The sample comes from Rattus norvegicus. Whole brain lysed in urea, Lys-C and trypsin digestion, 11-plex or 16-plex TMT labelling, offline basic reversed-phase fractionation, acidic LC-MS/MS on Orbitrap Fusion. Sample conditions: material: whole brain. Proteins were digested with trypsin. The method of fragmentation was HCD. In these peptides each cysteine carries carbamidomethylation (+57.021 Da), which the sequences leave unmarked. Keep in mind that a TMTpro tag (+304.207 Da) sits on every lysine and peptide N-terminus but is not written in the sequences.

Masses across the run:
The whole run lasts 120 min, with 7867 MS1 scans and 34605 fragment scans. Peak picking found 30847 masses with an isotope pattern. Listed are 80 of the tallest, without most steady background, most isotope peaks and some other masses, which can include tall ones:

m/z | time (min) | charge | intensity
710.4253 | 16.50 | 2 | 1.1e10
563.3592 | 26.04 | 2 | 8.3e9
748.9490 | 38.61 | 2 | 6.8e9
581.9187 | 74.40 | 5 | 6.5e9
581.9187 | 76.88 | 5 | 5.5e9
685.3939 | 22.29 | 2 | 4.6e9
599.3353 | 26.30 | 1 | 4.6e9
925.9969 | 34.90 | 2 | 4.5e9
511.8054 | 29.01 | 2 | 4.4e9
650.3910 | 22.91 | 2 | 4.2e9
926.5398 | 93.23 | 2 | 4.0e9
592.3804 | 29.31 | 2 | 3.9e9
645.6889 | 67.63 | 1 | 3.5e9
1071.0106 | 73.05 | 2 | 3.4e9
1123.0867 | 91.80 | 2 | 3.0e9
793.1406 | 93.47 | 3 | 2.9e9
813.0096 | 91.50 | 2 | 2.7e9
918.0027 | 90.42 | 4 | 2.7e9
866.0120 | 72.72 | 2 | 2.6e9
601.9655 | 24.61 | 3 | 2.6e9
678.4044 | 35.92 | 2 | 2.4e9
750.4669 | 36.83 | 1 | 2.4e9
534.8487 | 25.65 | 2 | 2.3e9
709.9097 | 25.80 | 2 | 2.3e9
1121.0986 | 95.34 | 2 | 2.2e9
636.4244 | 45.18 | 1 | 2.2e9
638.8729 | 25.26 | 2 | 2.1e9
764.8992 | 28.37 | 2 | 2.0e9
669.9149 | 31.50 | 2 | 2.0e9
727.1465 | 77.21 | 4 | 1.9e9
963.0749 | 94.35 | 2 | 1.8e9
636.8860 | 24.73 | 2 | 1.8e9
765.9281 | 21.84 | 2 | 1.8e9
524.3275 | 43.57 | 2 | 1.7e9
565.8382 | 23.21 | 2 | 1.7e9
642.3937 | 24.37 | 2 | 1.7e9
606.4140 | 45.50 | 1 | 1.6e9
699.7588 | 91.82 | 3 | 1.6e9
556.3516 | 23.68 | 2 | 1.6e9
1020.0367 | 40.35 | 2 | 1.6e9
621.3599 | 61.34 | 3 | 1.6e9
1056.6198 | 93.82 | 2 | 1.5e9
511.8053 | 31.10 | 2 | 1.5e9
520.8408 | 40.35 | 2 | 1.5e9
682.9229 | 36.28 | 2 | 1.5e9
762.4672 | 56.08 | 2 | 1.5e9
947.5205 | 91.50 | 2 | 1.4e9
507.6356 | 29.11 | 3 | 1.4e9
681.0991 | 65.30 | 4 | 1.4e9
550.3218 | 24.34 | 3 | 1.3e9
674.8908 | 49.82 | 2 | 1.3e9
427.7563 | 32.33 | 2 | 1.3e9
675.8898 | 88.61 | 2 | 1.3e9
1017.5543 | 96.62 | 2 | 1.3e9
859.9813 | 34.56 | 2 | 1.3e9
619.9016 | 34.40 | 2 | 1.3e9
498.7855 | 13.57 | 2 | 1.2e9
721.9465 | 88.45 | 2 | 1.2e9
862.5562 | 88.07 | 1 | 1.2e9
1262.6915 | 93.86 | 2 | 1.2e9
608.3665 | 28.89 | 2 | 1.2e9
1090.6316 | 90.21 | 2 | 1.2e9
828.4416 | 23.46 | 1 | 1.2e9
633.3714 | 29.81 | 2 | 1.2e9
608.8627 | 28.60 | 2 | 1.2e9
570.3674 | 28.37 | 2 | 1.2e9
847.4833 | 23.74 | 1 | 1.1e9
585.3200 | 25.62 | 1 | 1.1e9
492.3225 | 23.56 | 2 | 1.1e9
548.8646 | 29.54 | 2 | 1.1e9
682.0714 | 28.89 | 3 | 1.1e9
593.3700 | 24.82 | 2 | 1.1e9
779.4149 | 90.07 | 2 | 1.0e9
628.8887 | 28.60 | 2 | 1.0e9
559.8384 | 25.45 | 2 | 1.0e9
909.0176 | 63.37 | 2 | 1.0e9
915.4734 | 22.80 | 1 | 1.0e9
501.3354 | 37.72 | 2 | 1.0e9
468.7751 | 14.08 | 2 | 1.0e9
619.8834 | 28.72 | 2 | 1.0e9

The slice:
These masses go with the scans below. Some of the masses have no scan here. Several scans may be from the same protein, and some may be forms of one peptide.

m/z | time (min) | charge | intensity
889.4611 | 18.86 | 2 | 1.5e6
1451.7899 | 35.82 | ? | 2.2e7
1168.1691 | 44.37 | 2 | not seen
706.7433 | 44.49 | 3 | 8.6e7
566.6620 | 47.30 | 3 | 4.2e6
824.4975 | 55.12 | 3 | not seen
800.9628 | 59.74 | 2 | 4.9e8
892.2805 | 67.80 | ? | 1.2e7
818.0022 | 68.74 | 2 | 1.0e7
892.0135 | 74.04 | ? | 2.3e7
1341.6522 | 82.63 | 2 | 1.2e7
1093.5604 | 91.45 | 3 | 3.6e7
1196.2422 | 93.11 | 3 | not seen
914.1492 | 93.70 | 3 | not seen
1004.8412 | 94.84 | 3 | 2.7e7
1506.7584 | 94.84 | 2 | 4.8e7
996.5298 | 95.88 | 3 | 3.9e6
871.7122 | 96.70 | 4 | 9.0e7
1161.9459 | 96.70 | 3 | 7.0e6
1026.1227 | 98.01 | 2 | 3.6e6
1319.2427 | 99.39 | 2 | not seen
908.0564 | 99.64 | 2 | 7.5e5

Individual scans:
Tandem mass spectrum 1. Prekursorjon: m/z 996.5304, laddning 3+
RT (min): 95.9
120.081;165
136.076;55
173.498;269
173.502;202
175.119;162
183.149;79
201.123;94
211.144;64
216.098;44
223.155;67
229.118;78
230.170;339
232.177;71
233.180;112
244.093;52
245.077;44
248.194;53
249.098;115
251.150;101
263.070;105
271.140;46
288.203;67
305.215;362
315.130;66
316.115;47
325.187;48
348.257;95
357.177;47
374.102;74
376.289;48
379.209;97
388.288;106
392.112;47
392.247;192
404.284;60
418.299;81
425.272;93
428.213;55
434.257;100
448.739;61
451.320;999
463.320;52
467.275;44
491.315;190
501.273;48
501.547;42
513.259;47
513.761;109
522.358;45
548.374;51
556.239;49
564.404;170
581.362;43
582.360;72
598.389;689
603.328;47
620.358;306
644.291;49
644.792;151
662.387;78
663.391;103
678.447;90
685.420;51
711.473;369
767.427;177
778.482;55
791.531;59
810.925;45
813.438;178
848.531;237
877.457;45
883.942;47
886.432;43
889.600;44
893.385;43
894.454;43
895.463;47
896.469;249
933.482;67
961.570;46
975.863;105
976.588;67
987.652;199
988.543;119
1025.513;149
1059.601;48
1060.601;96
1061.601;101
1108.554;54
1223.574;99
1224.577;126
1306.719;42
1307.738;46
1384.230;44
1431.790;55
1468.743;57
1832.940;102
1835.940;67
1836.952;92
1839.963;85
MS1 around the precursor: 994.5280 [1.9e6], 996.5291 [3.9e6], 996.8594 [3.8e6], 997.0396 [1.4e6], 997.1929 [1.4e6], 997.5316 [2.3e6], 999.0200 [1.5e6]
Assigned peaks:
y1: 451.32
y2: 598.39
y3: 711.47
y4: 848.53
y5: 976.59
b1: 392.25
b2: 491.32
b3: 620.36
b4: 767.43
b5: 896.47
b6: 1025.51
y2-NH3: 581.36
b7-CH4SO: 1108.55
b8-CH4SO: 1223.57
a2: 463.32
internal QAA: 271.14
internal DQA: 315.13
internal LDQ: 357.18
internal EM(+15.99)D-H2O: 374.10
internal LQH: 379.21
internal EM(+15.99)D: 392.11
internal LDQA: 428.21
immonium F: 120.08
cleaved tag: 305.22
b8-CH4SO isotope: 1224.58
Peptide: SVEFEEM(+15.99)DILDQAALQHLFK
Est. probability: 0.99
Competing matches: none
Source protein: UDP-glucose 4-epimerase (Gale, P18645)

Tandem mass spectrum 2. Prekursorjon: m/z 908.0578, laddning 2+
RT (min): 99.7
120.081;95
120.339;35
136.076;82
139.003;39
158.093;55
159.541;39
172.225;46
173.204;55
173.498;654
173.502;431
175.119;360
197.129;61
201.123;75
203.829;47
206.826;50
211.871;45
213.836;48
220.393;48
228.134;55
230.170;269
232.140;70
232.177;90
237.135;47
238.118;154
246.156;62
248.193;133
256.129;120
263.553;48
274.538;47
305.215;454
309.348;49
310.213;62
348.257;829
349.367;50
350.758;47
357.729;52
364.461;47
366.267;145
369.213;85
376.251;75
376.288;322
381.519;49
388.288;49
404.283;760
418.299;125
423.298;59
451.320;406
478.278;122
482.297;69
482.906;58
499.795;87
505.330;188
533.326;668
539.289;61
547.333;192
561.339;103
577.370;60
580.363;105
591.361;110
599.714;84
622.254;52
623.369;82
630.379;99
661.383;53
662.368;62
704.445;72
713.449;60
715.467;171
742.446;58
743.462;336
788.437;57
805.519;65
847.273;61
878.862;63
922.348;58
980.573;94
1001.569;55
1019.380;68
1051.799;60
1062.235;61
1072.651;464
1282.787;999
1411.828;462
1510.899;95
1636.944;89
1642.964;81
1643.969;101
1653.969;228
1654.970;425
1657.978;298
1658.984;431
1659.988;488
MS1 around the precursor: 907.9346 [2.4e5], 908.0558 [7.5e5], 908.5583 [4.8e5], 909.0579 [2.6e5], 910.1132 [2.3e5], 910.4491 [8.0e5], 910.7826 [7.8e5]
Assigned peaks:
y1: 175.12
y2: 232.14
y4: 478.28
y5: 591.36
y6: 704.45
y10: 1072.65
y12: 1282.79
y13: 1411.83
b1: 404.28
b2: 533.33
b3: 630.38
b4: 743.46
y1-NH3: 158.09
b7-H2O: 980.57
a1: 376.29
a2: 505.33
a4: 715.47
internal PAS-H2O: 238.12
internal PAS: 256.13
internal LPAS: 369.21
internal PASII: 482.30
immonium F: 120.08
cleaved tag: 305.22
Peptide: VEPLPASIILFVGR
Est. probability: 0.99
Competing matches: none
Source protein: Sodium-dependent lysophosphatidylcholine symporter 1 (Mfsd2a, F7F9H0)

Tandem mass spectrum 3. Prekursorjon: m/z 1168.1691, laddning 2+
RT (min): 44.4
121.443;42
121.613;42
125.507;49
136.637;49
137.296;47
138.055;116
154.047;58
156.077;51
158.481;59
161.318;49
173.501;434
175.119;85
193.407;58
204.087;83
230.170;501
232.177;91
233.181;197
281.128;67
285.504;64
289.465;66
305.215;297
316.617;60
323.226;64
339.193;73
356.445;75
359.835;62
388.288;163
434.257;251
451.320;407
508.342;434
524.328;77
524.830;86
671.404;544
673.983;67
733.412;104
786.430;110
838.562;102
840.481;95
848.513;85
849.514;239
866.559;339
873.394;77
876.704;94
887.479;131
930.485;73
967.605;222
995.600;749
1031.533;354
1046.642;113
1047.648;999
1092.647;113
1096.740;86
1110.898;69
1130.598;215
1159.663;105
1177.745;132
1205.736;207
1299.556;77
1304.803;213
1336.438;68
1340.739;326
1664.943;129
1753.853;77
Assigned peaks:
y1: 451.32
y2: 508.34
y3: 671.40
y4: 786.43
y5: 887.48
y7: 1031.53
y8: 1130.60
y10: 1340.74
b1: 434.26
b2: 866.56
b3: 995.60
b4: 1092.65
b5: 1205.74
b6: 1304.80
b10: 1664.94
a2: 838.56
a3: 967.61
a5: 1177.75
p-NH3²⁺: 1159.66
cleaved tag: 305.22
Peptide: EKEPIVGSTDYGK
Est. probability: 0.99
Competing matches: none
Source protein: Spectrin alpha chain, non-erythrocytic 1 (Sptan1, P16086)

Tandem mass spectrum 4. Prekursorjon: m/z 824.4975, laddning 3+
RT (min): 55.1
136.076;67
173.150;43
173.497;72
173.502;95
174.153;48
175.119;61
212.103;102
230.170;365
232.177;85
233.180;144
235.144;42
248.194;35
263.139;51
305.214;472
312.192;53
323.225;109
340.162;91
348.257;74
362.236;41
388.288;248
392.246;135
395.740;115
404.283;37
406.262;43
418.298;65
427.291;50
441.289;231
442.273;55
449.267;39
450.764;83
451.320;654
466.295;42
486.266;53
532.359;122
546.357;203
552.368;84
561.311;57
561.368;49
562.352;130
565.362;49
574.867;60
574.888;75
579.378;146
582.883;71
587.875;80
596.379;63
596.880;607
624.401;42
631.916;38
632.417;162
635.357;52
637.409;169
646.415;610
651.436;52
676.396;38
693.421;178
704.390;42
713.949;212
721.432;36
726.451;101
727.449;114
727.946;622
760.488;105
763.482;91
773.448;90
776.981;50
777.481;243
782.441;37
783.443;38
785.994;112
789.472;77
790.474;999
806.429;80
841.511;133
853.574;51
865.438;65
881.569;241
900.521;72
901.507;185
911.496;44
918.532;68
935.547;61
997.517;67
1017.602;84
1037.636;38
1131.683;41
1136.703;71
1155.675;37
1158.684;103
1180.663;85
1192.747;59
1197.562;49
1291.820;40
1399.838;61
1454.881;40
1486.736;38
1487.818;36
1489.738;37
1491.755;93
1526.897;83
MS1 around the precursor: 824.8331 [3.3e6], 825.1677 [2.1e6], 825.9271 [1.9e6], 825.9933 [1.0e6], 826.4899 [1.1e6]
Assigned peaks:
y1: 451.32
y2: 579.38
y3: 693.42
y4: 790.47
y4²⁺: 395.74
y5: 918.53
y6: 1017.60
y7: 1180.66
b1: 392.25
b2: 449.27
b3: 881.57
b3²⁺: 441.29
b5²⁺: 546.36
b6: 1192.75
b6²⁺: 596.88
b7: 1291.82
b7²⁺: 646.42
b8: 1454.88
b8²⁺: 727.95
b9²⁺: 777.48
b10²⁺: 841.51
y2-H2O: 561.37
y2-NH3: 562.35
y3-NH3: 676.40
y4-NH3: 773.45
y5-NH3: 901.51
b6-H2O²⁺: 587.88
b7-H2O²⁺: 637.41
a3: 853.57
internal PN: 212.10
internal VY-CO: 235.14
internal VY: 263.14
internal PLT: 312.19
internal QPN: 340.16
immonium Y: 136.08
cleaved tag: 305.21
Peptide: SGKPLTVYVQPNQK
Est. probability: 0.99
Competing matches: none
Source protein: Glutamyl aminopeptidase (Enpep, P50123)

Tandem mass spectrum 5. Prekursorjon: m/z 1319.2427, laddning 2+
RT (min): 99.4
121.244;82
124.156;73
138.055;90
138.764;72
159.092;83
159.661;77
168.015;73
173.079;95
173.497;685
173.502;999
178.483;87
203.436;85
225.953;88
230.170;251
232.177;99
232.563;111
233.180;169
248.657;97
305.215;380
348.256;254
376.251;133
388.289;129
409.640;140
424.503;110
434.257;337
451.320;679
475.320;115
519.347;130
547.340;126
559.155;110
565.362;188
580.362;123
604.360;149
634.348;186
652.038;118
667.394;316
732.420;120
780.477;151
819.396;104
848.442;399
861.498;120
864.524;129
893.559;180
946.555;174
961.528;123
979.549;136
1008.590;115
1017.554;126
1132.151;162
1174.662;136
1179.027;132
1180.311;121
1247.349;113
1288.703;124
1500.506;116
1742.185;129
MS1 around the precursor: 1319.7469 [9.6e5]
Assigned peaks:
y1: 451.32
y2: 580.36
y3: 667.39
y4: 780.48
y5: 893.56
y6: 1008.59
b1: 434.26
b2: 547.34
b3: 604.36
b4: 732.42
b6: 946.56
b8: 1174.66
b10: 1288.70
a2: 519.35
cleaved tag: 305.22
Peptide: ELGQTLIDGGILDDIISEK
Est. probability: 0.99
Competing matches: none
Source protein: Utrophin (Utrn, G3V7L1)

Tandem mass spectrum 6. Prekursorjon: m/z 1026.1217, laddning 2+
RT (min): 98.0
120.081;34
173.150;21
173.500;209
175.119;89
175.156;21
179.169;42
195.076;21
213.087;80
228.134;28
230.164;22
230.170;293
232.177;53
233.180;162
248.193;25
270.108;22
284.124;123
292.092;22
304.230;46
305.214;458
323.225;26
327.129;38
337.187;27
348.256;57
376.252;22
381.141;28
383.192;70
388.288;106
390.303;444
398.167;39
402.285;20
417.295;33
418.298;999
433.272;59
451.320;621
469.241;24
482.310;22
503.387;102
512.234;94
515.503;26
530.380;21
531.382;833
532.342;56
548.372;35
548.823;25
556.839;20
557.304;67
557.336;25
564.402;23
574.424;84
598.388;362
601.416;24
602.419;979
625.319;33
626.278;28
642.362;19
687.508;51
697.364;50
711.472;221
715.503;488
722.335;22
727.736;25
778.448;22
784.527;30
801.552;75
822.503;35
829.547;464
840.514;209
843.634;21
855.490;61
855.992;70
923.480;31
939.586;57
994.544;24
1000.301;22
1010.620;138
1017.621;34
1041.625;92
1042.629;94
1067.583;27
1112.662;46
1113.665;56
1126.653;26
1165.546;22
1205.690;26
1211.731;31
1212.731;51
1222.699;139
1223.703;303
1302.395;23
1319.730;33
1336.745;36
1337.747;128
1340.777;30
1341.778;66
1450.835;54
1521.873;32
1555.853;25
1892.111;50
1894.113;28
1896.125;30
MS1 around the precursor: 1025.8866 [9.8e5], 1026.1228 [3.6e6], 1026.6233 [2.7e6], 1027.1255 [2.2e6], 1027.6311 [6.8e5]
Assigned peaks:
y1: 451.32
y2: 598.39
y3: 711.47
y4: 840.51
y5: 939.59
y6: 1010.62
y8: 1222.70
y9: 1336.75
b1: 418.30
b2: 531.38
b3: 602.42
b4: 715.50
b5: 829.55
b7: 1041.63
b8: 1112.66
b9: 1211.73
b10: 1340.78
y4-H2O: 822.50
a1: 390.30
a2: 503.39
a3: 574.42
a4: 687.51
a5: 801.55
internal PD: 213.09
internal LN: 228.13
internal PDA: 284.12
internal NPD: 327.13
internal PDAV: 383.19
internal NPDA: 398.17
internal PDAVE: 512.23
internal PDAVEL: 625.32
immonium F: 120.08
cleaved tag: 305.21
b7 isotope: 1042.63
b8 isotope: 1113.67
Peptide: LLALNPDAVELFK
Est. probability: 0.99
Competing matches: none
Source protein: Ubiquitin-associated domain-containing protein 1 (Ubac1, Q5XIR9)

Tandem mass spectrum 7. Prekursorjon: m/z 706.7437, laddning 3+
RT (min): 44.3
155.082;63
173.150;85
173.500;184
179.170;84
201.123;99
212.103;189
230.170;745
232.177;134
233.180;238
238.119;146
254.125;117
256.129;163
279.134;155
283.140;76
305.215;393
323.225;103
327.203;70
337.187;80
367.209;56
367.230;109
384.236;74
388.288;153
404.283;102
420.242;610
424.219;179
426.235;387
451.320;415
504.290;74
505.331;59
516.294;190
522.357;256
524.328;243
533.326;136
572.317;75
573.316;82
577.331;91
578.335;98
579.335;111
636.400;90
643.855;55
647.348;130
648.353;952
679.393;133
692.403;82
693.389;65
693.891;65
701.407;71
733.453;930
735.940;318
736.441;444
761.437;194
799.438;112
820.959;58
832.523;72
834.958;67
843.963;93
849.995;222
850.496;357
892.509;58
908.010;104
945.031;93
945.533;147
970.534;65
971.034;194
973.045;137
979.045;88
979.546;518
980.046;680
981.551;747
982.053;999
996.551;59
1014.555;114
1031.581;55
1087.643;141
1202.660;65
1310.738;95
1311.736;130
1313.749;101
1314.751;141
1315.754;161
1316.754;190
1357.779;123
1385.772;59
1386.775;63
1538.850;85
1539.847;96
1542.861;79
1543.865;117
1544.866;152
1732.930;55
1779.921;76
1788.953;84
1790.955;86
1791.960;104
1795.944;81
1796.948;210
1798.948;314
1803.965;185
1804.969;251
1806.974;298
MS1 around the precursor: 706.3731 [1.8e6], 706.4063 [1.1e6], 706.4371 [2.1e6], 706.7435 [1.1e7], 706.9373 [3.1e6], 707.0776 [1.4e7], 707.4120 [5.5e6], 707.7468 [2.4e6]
Assigned peaks:
y1: 451.32
y2: 522.36
y3: 636.40
y4: 733.45
y4²⁺: 367.23
y5: 832.52
y8: 1087.64
y10: 1357.78
y10²⁺: 679.39
y11²⁺: 735.94
y13²⁺: 850.00
b1: 420.24
b2: 533.33
b3: 648.35
b4: 761.44
b6: 1031.58
b6²⁺: 516.29
b9²⁺: 643.86
b10: 1385.77
b10²⁺: 693.39
b6-NH3: 1014.56
a2: 505.33
internal PGT-H2O: 238.12
internal PGT: 256.13
internal PNA: 283.14
internal INR: 384.24
cleaved tag: 305.22
b10²⁺ isotope: 693.89
y11²⁺ isotope: 736.44
y13²⁺ isotope: 850.50
b10 isotope: 1386.78
Peptide: DLDINRPGTVPNAK
Est. probability: 0.99
Competing matches: none
Source protein: Protein NDRG4 (Ndrg4, Q9Z2L9)

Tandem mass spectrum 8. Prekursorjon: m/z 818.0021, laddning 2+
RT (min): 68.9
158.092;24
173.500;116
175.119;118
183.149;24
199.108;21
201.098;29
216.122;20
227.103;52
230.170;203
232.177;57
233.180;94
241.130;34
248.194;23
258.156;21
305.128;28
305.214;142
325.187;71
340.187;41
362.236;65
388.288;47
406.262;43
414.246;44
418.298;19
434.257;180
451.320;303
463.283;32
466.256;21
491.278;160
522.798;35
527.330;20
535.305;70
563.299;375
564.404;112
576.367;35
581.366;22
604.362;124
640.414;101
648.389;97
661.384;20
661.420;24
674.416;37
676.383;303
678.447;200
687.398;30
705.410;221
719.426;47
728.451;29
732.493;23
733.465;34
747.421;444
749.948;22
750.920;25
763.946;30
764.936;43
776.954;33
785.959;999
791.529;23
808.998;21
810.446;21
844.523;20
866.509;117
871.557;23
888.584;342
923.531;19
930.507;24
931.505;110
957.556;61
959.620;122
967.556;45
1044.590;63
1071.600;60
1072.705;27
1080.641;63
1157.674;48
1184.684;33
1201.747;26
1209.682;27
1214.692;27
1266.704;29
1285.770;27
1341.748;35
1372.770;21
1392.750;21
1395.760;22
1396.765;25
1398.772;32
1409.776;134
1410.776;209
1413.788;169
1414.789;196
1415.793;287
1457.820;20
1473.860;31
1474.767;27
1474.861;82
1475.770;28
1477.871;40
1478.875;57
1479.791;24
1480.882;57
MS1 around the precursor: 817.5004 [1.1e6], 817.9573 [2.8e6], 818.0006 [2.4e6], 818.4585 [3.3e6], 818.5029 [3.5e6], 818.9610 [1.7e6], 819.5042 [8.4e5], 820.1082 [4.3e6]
Assigned peaks:
y1: 451.32
y2: 564.40
y3: 678.45
y4: 791.53
y5: 888.58
y6: 959.62
y7: 1072.71
y8: 1201.75
b1: 434.26
b2: 563.30
b3: 676.38
b4: 747.42
b6: 957.56
b7: 1071.60
b8: 1184.68
y3-NH3: 661.42
y5-NH3: 871.56
a1: 406.26
a2: 535.31
a3: 648.39
a4: 719.43
p-H2O²⁺: 809.00
internal PIN: 325.19
cleaved tag: 305.21
Peptide: EEIAPINLK
Est. probability: 0.99
Competing matches: none
Source protein: Utrophin (Utrn, G3V7L1)

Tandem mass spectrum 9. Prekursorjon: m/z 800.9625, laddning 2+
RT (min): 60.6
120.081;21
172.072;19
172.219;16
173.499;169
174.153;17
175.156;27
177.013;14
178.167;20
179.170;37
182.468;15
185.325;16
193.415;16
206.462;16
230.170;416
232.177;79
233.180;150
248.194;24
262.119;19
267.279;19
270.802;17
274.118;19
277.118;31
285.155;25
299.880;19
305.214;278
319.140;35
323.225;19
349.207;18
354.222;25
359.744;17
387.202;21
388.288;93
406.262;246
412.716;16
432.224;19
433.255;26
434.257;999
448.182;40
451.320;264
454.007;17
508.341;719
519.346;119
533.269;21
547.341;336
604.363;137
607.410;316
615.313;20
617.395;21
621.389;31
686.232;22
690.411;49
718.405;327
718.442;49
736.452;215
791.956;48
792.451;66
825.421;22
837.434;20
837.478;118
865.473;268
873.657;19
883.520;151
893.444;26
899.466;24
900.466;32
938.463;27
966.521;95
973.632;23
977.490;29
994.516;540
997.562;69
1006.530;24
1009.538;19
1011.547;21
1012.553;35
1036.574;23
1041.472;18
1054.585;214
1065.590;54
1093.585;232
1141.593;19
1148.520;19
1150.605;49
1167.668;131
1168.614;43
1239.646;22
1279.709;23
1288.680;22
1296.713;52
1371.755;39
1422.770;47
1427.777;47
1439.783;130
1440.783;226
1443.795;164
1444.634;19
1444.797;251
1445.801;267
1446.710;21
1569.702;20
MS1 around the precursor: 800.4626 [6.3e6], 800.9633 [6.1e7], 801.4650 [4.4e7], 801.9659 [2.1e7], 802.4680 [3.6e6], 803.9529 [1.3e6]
Assigned peaks:
y1: 451.32
y2: 508.34
y3: 607.41
y4: 736.45
y5: 883.52
y6: 997.56
y7: 1054.59
y8: 1167.67
b1: 434.26
b2: 547.34
b3: 604.36
b4: 718.41
b5: 865.47
b6: 994.52
b7: 1093.59
b8: 1150.61
y4-H2O: 718.44
y5-H2O²⁺: 433.26
y7-H2O: 1036.57
b6-NH3: 977.49
a1: 406.26
a2: 519.35
a4: 690.41
a5: 837.48
a6: 966.52
a7: 1065.59
p-H2O²⁺: 791.96
p-NH3²⁺: 792.45
internal GN: 172.07
internal NF: 262.12
internal FE: 277.12
internal IGN: 285.16
internal GNF: 319.14
internal IGNF: 432.22
internal GNFE: 448.18
immonium F: 120.08
cleaved tag: 305.21
Peptide: EIGNFEVGK
Est. probability: 0.99
Competing matches: none
Source protein: Guanine deaminase (Gda, Q9WTT6)

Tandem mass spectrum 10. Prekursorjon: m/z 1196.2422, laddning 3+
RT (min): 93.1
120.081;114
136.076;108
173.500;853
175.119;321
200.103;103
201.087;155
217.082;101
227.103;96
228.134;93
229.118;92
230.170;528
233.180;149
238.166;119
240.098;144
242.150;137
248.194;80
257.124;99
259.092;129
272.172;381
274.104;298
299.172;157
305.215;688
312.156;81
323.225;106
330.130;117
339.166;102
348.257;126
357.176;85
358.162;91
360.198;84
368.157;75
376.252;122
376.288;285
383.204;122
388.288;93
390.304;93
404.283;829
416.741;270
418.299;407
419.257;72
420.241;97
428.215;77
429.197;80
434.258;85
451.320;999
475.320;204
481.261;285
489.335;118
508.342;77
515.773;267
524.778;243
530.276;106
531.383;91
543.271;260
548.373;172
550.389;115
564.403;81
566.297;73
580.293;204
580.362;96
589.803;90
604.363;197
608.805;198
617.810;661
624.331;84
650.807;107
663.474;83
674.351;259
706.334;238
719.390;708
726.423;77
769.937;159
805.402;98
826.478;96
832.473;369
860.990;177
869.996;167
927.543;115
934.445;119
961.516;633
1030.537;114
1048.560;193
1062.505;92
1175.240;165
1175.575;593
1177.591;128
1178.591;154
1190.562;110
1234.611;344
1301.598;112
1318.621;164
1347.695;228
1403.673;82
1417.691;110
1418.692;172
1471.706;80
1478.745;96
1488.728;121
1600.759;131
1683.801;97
Assigned peaks:
y1: 175.12
y2: 272.17
b1: 404.28
b2: 475.32
b3: 604.36
b4: 719.39
b5: 832.47
b6: 961.52
b8: 1177.59
b9: 1234.61
b10: 1347.70
b11: 1478.75
y5-CH4SO: 543.27
y6-CH4SO: 706.33
y7-CH4SO: 805.40
y8-CH4SO: 934.45
y9-CH4SO: 1062.51
y11-CH4SO: 1318.62
y12-CH4SO: 1417.69
y13-CH4SO: 1488.73
b7-H2O: 1030.54
a1: 376.29
p-NH3³⁺: 1190.56
internal SEG: 274.10
internal VQA: 299.17
internal AEE: 330.13
internal EVQ-H2O: 339.17
internal EVQ: 357.18
internal EDL: 358.16
internal EVQA: 428.22
internal AEDL: 429.20
immonium Y: 136.08
cleaved tag: 305.22
b8 isotope: 1178.59
y12-CH4SO isotope: 1418.69
Peptide: VAEDLESEGLMAEEVQAVQQQEVYGM(+15.99)MPR
Est. probability: 0.45
Competing matches: VAEDLESEGLMAEEVQAVQQQEVYGMM(+15.99)PR - 0.40; other - 0.15
Positional isomers that this scan does not fully resolve.
Source protein: Spectrin alpha chain, non-erythrocytic 1 (Sptan1, P16086)

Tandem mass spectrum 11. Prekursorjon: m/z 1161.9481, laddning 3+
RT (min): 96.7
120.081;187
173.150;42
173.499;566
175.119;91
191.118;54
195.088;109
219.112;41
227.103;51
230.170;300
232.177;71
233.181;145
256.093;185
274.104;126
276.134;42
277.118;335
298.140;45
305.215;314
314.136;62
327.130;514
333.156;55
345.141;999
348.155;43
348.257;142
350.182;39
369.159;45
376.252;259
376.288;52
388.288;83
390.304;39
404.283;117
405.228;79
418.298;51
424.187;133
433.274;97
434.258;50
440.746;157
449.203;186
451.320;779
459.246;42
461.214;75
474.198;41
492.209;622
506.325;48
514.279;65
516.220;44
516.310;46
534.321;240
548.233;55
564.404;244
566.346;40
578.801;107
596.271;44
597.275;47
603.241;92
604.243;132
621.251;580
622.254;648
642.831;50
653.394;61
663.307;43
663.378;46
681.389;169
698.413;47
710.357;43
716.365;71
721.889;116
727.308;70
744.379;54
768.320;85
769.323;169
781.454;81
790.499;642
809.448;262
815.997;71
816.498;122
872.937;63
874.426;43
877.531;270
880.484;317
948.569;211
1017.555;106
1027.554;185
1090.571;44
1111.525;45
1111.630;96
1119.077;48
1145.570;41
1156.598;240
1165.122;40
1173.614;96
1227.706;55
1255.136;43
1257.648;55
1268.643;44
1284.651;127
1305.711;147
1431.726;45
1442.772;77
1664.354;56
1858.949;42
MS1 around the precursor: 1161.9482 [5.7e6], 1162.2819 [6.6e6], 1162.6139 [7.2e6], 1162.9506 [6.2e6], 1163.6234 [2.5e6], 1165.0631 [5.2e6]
Assigned peaks:
y1: 451.32
y2: 564.40
y4: 790.50
y5: 877.53
y6: 948.57
y7: 1111.63
y9: 1305.71
y10: 1442.77
y10²⁺: 721.89
b1: 376.25
b2: 433.27
b3: 534.32
b4: 681.39
b5: 809.45
b6: 880.48
b7: 1027.55
b8: 1156.60
b9: 1284.65
b10: 1431.73
b20²⁺: 1268.64
b3-H2O: 516.31
b4-H2O: 663.38
a1: 348.26
a3: 506.33
a4: 653.39
a5: 781.45
internal SPE: 314.14
internal QFG: 333.16
internal AFE: 348.16
internal QFGQ: 461.21
immonium F: 120.08
cleaved tag: 305.22
Peptide: AGTFQAFEQFGQQLLAHGHYASPEIK
Est. probability: 0.99
Competing matches: none
Source protein: Spectrin alpha chain, non-erythrocytic 1 (Sptan1, P16086)

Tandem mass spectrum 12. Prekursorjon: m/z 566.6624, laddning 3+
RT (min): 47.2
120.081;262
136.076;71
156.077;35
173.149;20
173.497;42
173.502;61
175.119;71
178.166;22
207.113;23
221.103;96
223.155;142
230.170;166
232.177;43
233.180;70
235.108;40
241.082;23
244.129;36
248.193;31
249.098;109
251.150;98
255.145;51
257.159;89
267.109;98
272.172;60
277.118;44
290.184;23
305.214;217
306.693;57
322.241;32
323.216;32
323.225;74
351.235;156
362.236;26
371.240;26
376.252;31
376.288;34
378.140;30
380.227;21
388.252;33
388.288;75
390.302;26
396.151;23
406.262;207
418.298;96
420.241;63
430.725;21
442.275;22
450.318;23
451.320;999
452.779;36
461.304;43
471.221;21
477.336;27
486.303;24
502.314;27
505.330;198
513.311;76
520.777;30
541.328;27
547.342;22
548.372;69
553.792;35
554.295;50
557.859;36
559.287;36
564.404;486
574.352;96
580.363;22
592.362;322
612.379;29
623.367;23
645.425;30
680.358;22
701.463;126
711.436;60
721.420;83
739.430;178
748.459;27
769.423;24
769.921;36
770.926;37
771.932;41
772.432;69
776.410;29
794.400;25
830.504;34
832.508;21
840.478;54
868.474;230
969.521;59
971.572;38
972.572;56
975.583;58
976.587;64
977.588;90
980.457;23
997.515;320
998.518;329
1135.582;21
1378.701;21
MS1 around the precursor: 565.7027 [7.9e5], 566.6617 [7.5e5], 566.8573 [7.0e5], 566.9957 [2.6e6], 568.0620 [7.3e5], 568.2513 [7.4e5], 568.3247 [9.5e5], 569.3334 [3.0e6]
Assigned peaks:
y1: 451.32
y2: 564.40
y3: 701.46
y3²⁺: 351.24
y4: 830.50
b1: 406.26
b2: 505.33
b3: 592.36
b4: 739.43
b5: 868.47
b6: 997.52
b3-H2O: 574.35
b4-H2O: 721.42
a2: 477.34
a4: 711.44
a5: 840.48
a6: 969.52
internal SF-CO: 207.11
internal HI-CO: 223.16
internal SF: 235.11
internal EH-H2O: 249.10
internal HI: 251.15
internal EH: 267.11
internal FE: 277.12
internal EEH-H2O: 378.14
internal EEH: 396.15
immonium F: 120.08
cleaved tag: 305.21
b6 isotope: 998.52
Peptide: TVSFEEHIK
Est. probability: 0.99
Competing matches: none
Source protein: Inositol 1,4,5-trisphosphate-gated calcium channel ITPR3 (Itpr3, Q63269) (or a close relative)

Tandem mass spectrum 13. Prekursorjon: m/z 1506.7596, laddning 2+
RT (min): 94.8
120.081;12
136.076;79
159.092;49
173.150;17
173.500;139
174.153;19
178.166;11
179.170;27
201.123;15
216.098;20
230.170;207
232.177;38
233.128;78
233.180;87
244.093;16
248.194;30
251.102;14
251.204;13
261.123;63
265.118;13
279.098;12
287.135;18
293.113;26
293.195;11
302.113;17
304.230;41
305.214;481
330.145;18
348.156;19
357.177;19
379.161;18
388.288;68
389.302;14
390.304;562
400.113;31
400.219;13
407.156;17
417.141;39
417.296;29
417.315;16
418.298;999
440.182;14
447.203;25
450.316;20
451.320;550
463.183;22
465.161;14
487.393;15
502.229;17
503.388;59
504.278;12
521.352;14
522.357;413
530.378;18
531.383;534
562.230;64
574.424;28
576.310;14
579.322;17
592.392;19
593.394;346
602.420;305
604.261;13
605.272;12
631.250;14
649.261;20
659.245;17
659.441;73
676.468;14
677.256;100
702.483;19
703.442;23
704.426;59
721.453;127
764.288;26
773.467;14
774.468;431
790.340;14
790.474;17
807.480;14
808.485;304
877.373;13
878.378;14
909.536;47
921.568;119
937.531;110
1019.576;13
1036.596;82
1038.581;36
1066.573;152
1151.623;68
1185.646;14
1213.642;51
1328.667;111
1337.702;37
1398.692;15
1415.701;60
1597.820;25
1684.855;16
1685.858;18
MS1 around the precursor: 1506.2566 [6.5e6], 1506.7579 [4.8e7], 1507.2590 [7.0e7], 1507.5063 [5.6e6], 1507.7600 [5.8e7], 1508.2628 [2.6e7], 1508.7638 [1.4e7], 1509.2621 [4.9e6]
Assigned peaks:
y1: 451.32
y2: 522.36
y3: 593.39
y4: 721.45
y5: 808.49
y6: 921.57
y7: 1036.60
y8: 1151.62
y9: 1337.70
y11: 1597.82
y12: 1684.86
b1: 418.30
b2: 531.38
b3: 602.42
b4: 659.44
b5: 774.47
b6: 937.53
b7: 1066.57
b8: 1213.64
b9: 1328.67
b10: 1415.70
y4-H2O: 703.44
y4-NH3: 704.43
y5-H2O: 790.47
y7-NH3: 1019.58
a1: 390.30
a2: 503.39
a3: 574.42
a6: 909.54
a7: 1038.58
a8: 1185.65
internal IS: 201.12
internal SQ: 216.10
internal PY-CO: 233.13
internal AGD: 244.09
internal DY-CO: 251.10
internal PY: 261.12
internal YE-CO: 265.12
internal DY: 279.10
internal SQA: 287.14
internal YE: 293.11
internal WD: 302.11
internal SPY-H2O: 330.15
internal SPY: 348.16
internal LAGD: 357.18
internal ISQA: 400.22
internal AGDY: 407.16
internal WDD: 417.14
internal YEF: 440.18
internal PYW: 447.20
internal DSPY: 463.18
internal GDYE: 465.16
internal PYWD: 562.23
internal PYWDD: 677.26
internal PYWDDI: 790.34
immonium F: 120.08
immonium Y: 136.08
immonium W: 159.09
cleaved tag: 305.21
y12 isotope: 1685.86
Peptide: ILAGDYEFDSPYWDDISQAAK
Est. probability: 0.99
Competing matches: none
Source protein: CaM kinase-like vesicle-associated protein (Camkv, Q63092)

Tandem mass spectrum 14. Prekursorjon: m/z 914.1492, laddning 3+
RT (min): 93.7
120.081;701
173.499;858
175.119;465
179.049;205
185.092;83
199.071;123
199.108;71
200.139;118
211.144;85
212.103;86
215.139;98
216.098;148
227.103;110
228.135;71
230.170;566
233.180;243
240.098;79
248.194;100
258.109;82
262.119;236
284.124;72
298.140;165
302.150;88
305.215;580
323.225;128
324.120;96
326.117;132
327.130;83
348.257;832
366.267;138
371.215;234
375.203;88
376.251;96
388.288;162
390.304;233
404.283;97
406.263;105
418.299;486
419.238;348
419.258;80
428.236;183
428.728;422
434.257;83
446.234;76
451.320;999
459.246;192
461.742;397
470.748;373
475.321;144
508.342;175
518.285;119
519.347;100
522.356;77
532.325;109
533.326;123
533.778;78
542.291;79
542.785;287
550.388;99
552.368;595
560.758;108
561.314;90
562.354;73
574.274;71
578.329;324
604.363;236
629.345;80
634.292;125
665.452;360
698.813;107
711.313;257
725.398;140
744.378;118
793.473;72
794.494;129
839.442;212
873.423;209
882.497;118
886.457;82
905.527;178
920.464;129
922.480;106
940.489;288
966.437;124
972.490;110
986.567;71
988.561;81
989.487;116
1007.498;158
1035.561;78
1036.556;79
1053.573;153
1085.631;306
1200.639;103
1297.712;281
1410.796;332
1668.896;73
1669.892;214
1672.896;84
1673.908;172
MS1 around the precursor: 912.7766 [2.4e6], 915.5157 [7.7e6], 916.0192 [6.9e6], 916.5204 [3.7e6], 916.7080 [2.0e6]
Assigned peaks:
y1: 451.32
y2: 552.37
y3: 665.45
y4: 794.49
b1: 418.30
b2: 578.33
b3: 725.40
b4: 839.44
b5: 940.49
b6: 1053.57
b7: 1200.64
y5-NH3: 905.53
b5-H2O: 922.48
b6-H2O: 1035.56
a1: 390.30
internal LFN: 375.20
immonium F: 120.08
cleaved tag: 305.22
b6-H2O isotope: 1036.56
Peptide: LCFNTLFNLEDM(+15.99)QEITK
Est. probability: 0.90
Competing matches: none
Source protein: Protein NDRG4 (Ndrg4, Q9Z2L9)

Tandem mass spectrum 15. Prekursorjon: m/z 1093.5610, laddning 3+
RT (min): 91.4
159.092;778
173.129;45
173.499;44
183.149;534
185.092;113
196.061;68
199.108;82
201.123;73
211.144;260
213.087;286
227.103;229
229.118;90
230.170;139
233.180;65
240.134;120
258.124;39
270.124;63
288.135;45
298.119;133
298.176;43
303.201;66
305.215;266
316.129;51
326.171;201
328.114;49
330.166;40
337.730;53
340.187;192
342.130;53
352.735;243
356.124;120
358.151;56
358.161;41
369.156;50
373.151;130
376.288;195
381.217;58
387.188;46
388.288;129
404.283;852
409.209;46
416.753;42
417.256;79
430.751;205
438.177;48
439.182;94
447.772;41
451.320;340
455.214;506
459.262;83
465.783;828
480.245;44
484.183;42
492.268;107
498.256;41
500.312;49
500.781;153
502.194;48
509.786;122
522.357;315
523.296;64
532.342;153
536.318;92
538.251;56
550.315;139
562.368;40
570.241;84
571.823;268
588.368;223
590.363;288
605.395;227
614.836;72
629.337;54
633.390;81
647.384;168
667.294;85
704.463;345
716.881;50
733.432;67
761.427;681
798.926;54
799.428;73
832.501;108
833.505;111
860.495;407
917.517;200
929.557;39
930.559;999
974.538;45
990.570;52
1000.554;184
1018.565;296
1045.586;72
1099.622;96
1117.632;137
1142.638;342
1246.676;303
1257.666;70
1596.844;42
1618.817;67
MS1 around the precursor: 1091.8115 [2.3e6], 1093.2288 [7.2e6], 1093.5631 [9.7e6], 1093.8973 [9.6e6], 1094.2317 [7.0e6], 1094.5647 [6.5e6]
Assigned peaks:
y1: 451.32
y2: 522.36
b1: 404.28
b2: 590.36
b3: 647.38
b4: 761.43
b5: 860.50
b6: 917.52
b7: 1018.57
b8: 1117.63
b9: 1246.68
b12: 1618.82
y3-CH4SO: 605.40
y4-CH4SO: 704.46
y5-CH4SO: 833.51
y6-CH4SO: 930.56
y7-CH4SO: 1045.59
y8-CH4SO: 1142.64
y9-CH4SO: 1257.67
y12-CH4SO: 1596.84
b7-H2O: 1000.55
b8-H2O: 1099.62
a1: 376.29
a2: 562.37
a4: 733.43
a5: 832.50
a7: 990.57
internal DPI: 326.17
internal DPD: 328.11
internal TVE: 330.17
internal PIE: 340.19
internal EDP: 342.13
internal WGN: 358.15
internal IED: 358.16
internal WAD: 373.15
internal GTVE: 387.19
internal PDPE: 439.18
internal DPIE: 455.21
internal EWAD: 502.19
internal PDPEV: 538.25
internal PIEDPD: 667.29
immonium W: 159.09
cleaved tag: 305.22
Peptide: VWGNVGTVEWADPIEDPDPEVM(+15.99)AK
Est. probability: 0.90
Competing matches: none
Source protein: Heterogeneous nuclear ribonucleoprotein Q (Syncrip, Q7TP47)

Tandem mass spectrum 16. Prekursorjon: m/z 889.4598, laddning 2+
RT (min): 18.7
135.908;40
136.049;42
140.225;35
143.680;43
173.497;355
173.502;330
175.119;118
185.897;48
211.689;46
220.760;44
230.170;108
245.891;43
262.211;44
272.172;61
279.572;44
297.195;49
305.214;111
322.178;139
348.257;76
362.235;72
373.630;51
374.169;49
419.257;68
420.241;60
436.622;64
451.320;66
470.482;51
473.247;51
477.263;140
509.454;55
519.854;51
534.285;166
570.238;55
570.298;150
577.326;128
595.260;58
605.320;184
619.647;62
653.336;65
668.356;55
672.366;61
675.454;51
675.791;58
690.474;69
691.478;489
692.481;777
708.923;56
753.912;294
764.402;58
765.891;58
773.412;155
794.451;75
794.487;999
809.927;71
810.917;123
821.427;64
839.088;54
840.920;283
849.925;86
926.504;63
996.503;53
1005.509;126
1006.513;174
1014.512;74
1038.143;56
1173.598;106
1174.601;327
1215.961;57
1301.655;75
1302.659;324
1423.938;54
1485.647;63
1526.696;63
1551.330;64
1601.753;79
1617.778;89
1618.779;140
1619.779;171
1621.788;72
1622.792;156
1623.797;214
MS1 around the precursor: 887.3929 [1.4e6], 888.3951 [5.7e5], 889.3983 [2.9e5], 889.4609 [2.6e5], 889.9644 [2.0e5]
Assigned peaks:
y1: 175.12
y5: 473.25
y6: 570.30
y8: 764.40
y9: 821.43
y11: 1005.51
y13: 1173.60
y15: 1301.66
b1: 362.24
b2: 477.26
b3: 534.29
b4: 605.32
b6: 773.41
b9: 1014.51
b9-H2O: 996.50
a4: 577.33
cleaved tag: 305.21
Peptide: GDGAPAPSGPPPPGSGR
Est. probability: 0.99
Competing matches: none
Source protein: Receptor expression-enhancing protein (Reep1, A0A8I6AG42)

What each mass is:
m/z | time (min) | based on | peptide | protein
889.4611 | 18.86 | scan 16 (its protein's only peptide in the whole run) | GDGAPAPSGPPPPGSGR | Reep1 (rests on one peptide)
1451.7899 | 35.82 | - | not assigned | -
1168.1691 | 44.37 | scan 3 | EKEPIVGSTDYGK | Sptan1
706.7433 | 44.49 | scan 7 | DLDINRPGTVPNAK | Ndrg4
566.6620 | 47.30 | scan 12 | TVSFEEHIK | Itpr3 (or a close relative)
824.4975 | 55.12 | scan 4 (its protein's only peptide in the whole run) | SGKPLTVYVQPNQK | Enpep (rests on one peptide)
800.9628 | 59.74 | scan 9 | EIGNFEVGK | Gda
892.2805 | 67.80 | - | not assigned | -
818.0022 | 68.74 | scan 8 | EEIAPINLK | Utrn
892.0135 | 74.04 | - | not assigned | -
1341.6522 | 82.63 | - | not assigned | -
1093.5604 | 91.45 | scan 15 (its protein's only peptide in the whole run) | VWGNVGTVEWADPIEDPDPEVM(+15.99)AK | Syncrip (rests on one peptide)
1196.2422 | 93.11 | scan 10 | VAEDLESEGLMAEEVQAVQQQEVYGM(+15.99)MPR (site uncertain) | Sptan1
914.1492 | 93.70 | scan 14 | LCFNTLFNLEDM(+15.99)QEITK | Ndrg4
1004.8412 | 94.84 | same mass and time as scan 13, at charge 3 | ILAGDYEFDSPYWDDISQAAK | Camkv
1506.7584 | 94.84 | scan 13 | ILAGDYEFDSPYWDDISQAAK | Camkv
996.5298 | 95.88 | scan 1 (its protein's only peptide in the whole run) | SVEFEEM(+15.99)DILDQAALQHLFK | Gale (rests on one peptide)
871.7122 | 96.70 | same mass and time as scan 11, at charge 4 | AGTFQAFEQFGQQLLAHGHYASPEIK | Sptan1
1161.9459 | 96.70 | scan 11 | AGTFQAFEQFGQQLLAHGHYASPEIK | Sptan1
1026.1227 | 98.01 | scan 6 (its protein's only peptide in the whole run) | LLALNPDAVELFK | Ubac1 (rests on one peptide)
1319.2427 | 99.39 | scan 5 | ELGQTLIDGGILDDIISEK | Utrn
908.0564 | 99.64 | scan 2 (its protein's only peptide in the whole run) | VEPLPASIILFVGR | Mfsd2a (rests on one peptide)

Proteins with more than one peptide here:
- Scans 3, 10 and 11: 3 peptides of Spectrin alpha chain, non-erythrocytic 1 (Sptan1, P16086). These scans cover residues 908-920, 1153-1181 and 1392-1417 of its 2472 residues.
- Scans 5 and 8: 2 peptides of Utrophin (Utrn, G3V7L1). These scans cover residues 1292-1310 and 2727-2735 of its 3419 residues.
- Scans 7 and 14: 2 peptides of Protein NDRG4 (Ndrg4, Q9Z2L9). These scans cover residues 45-61 and 210-223 of its 352 residues.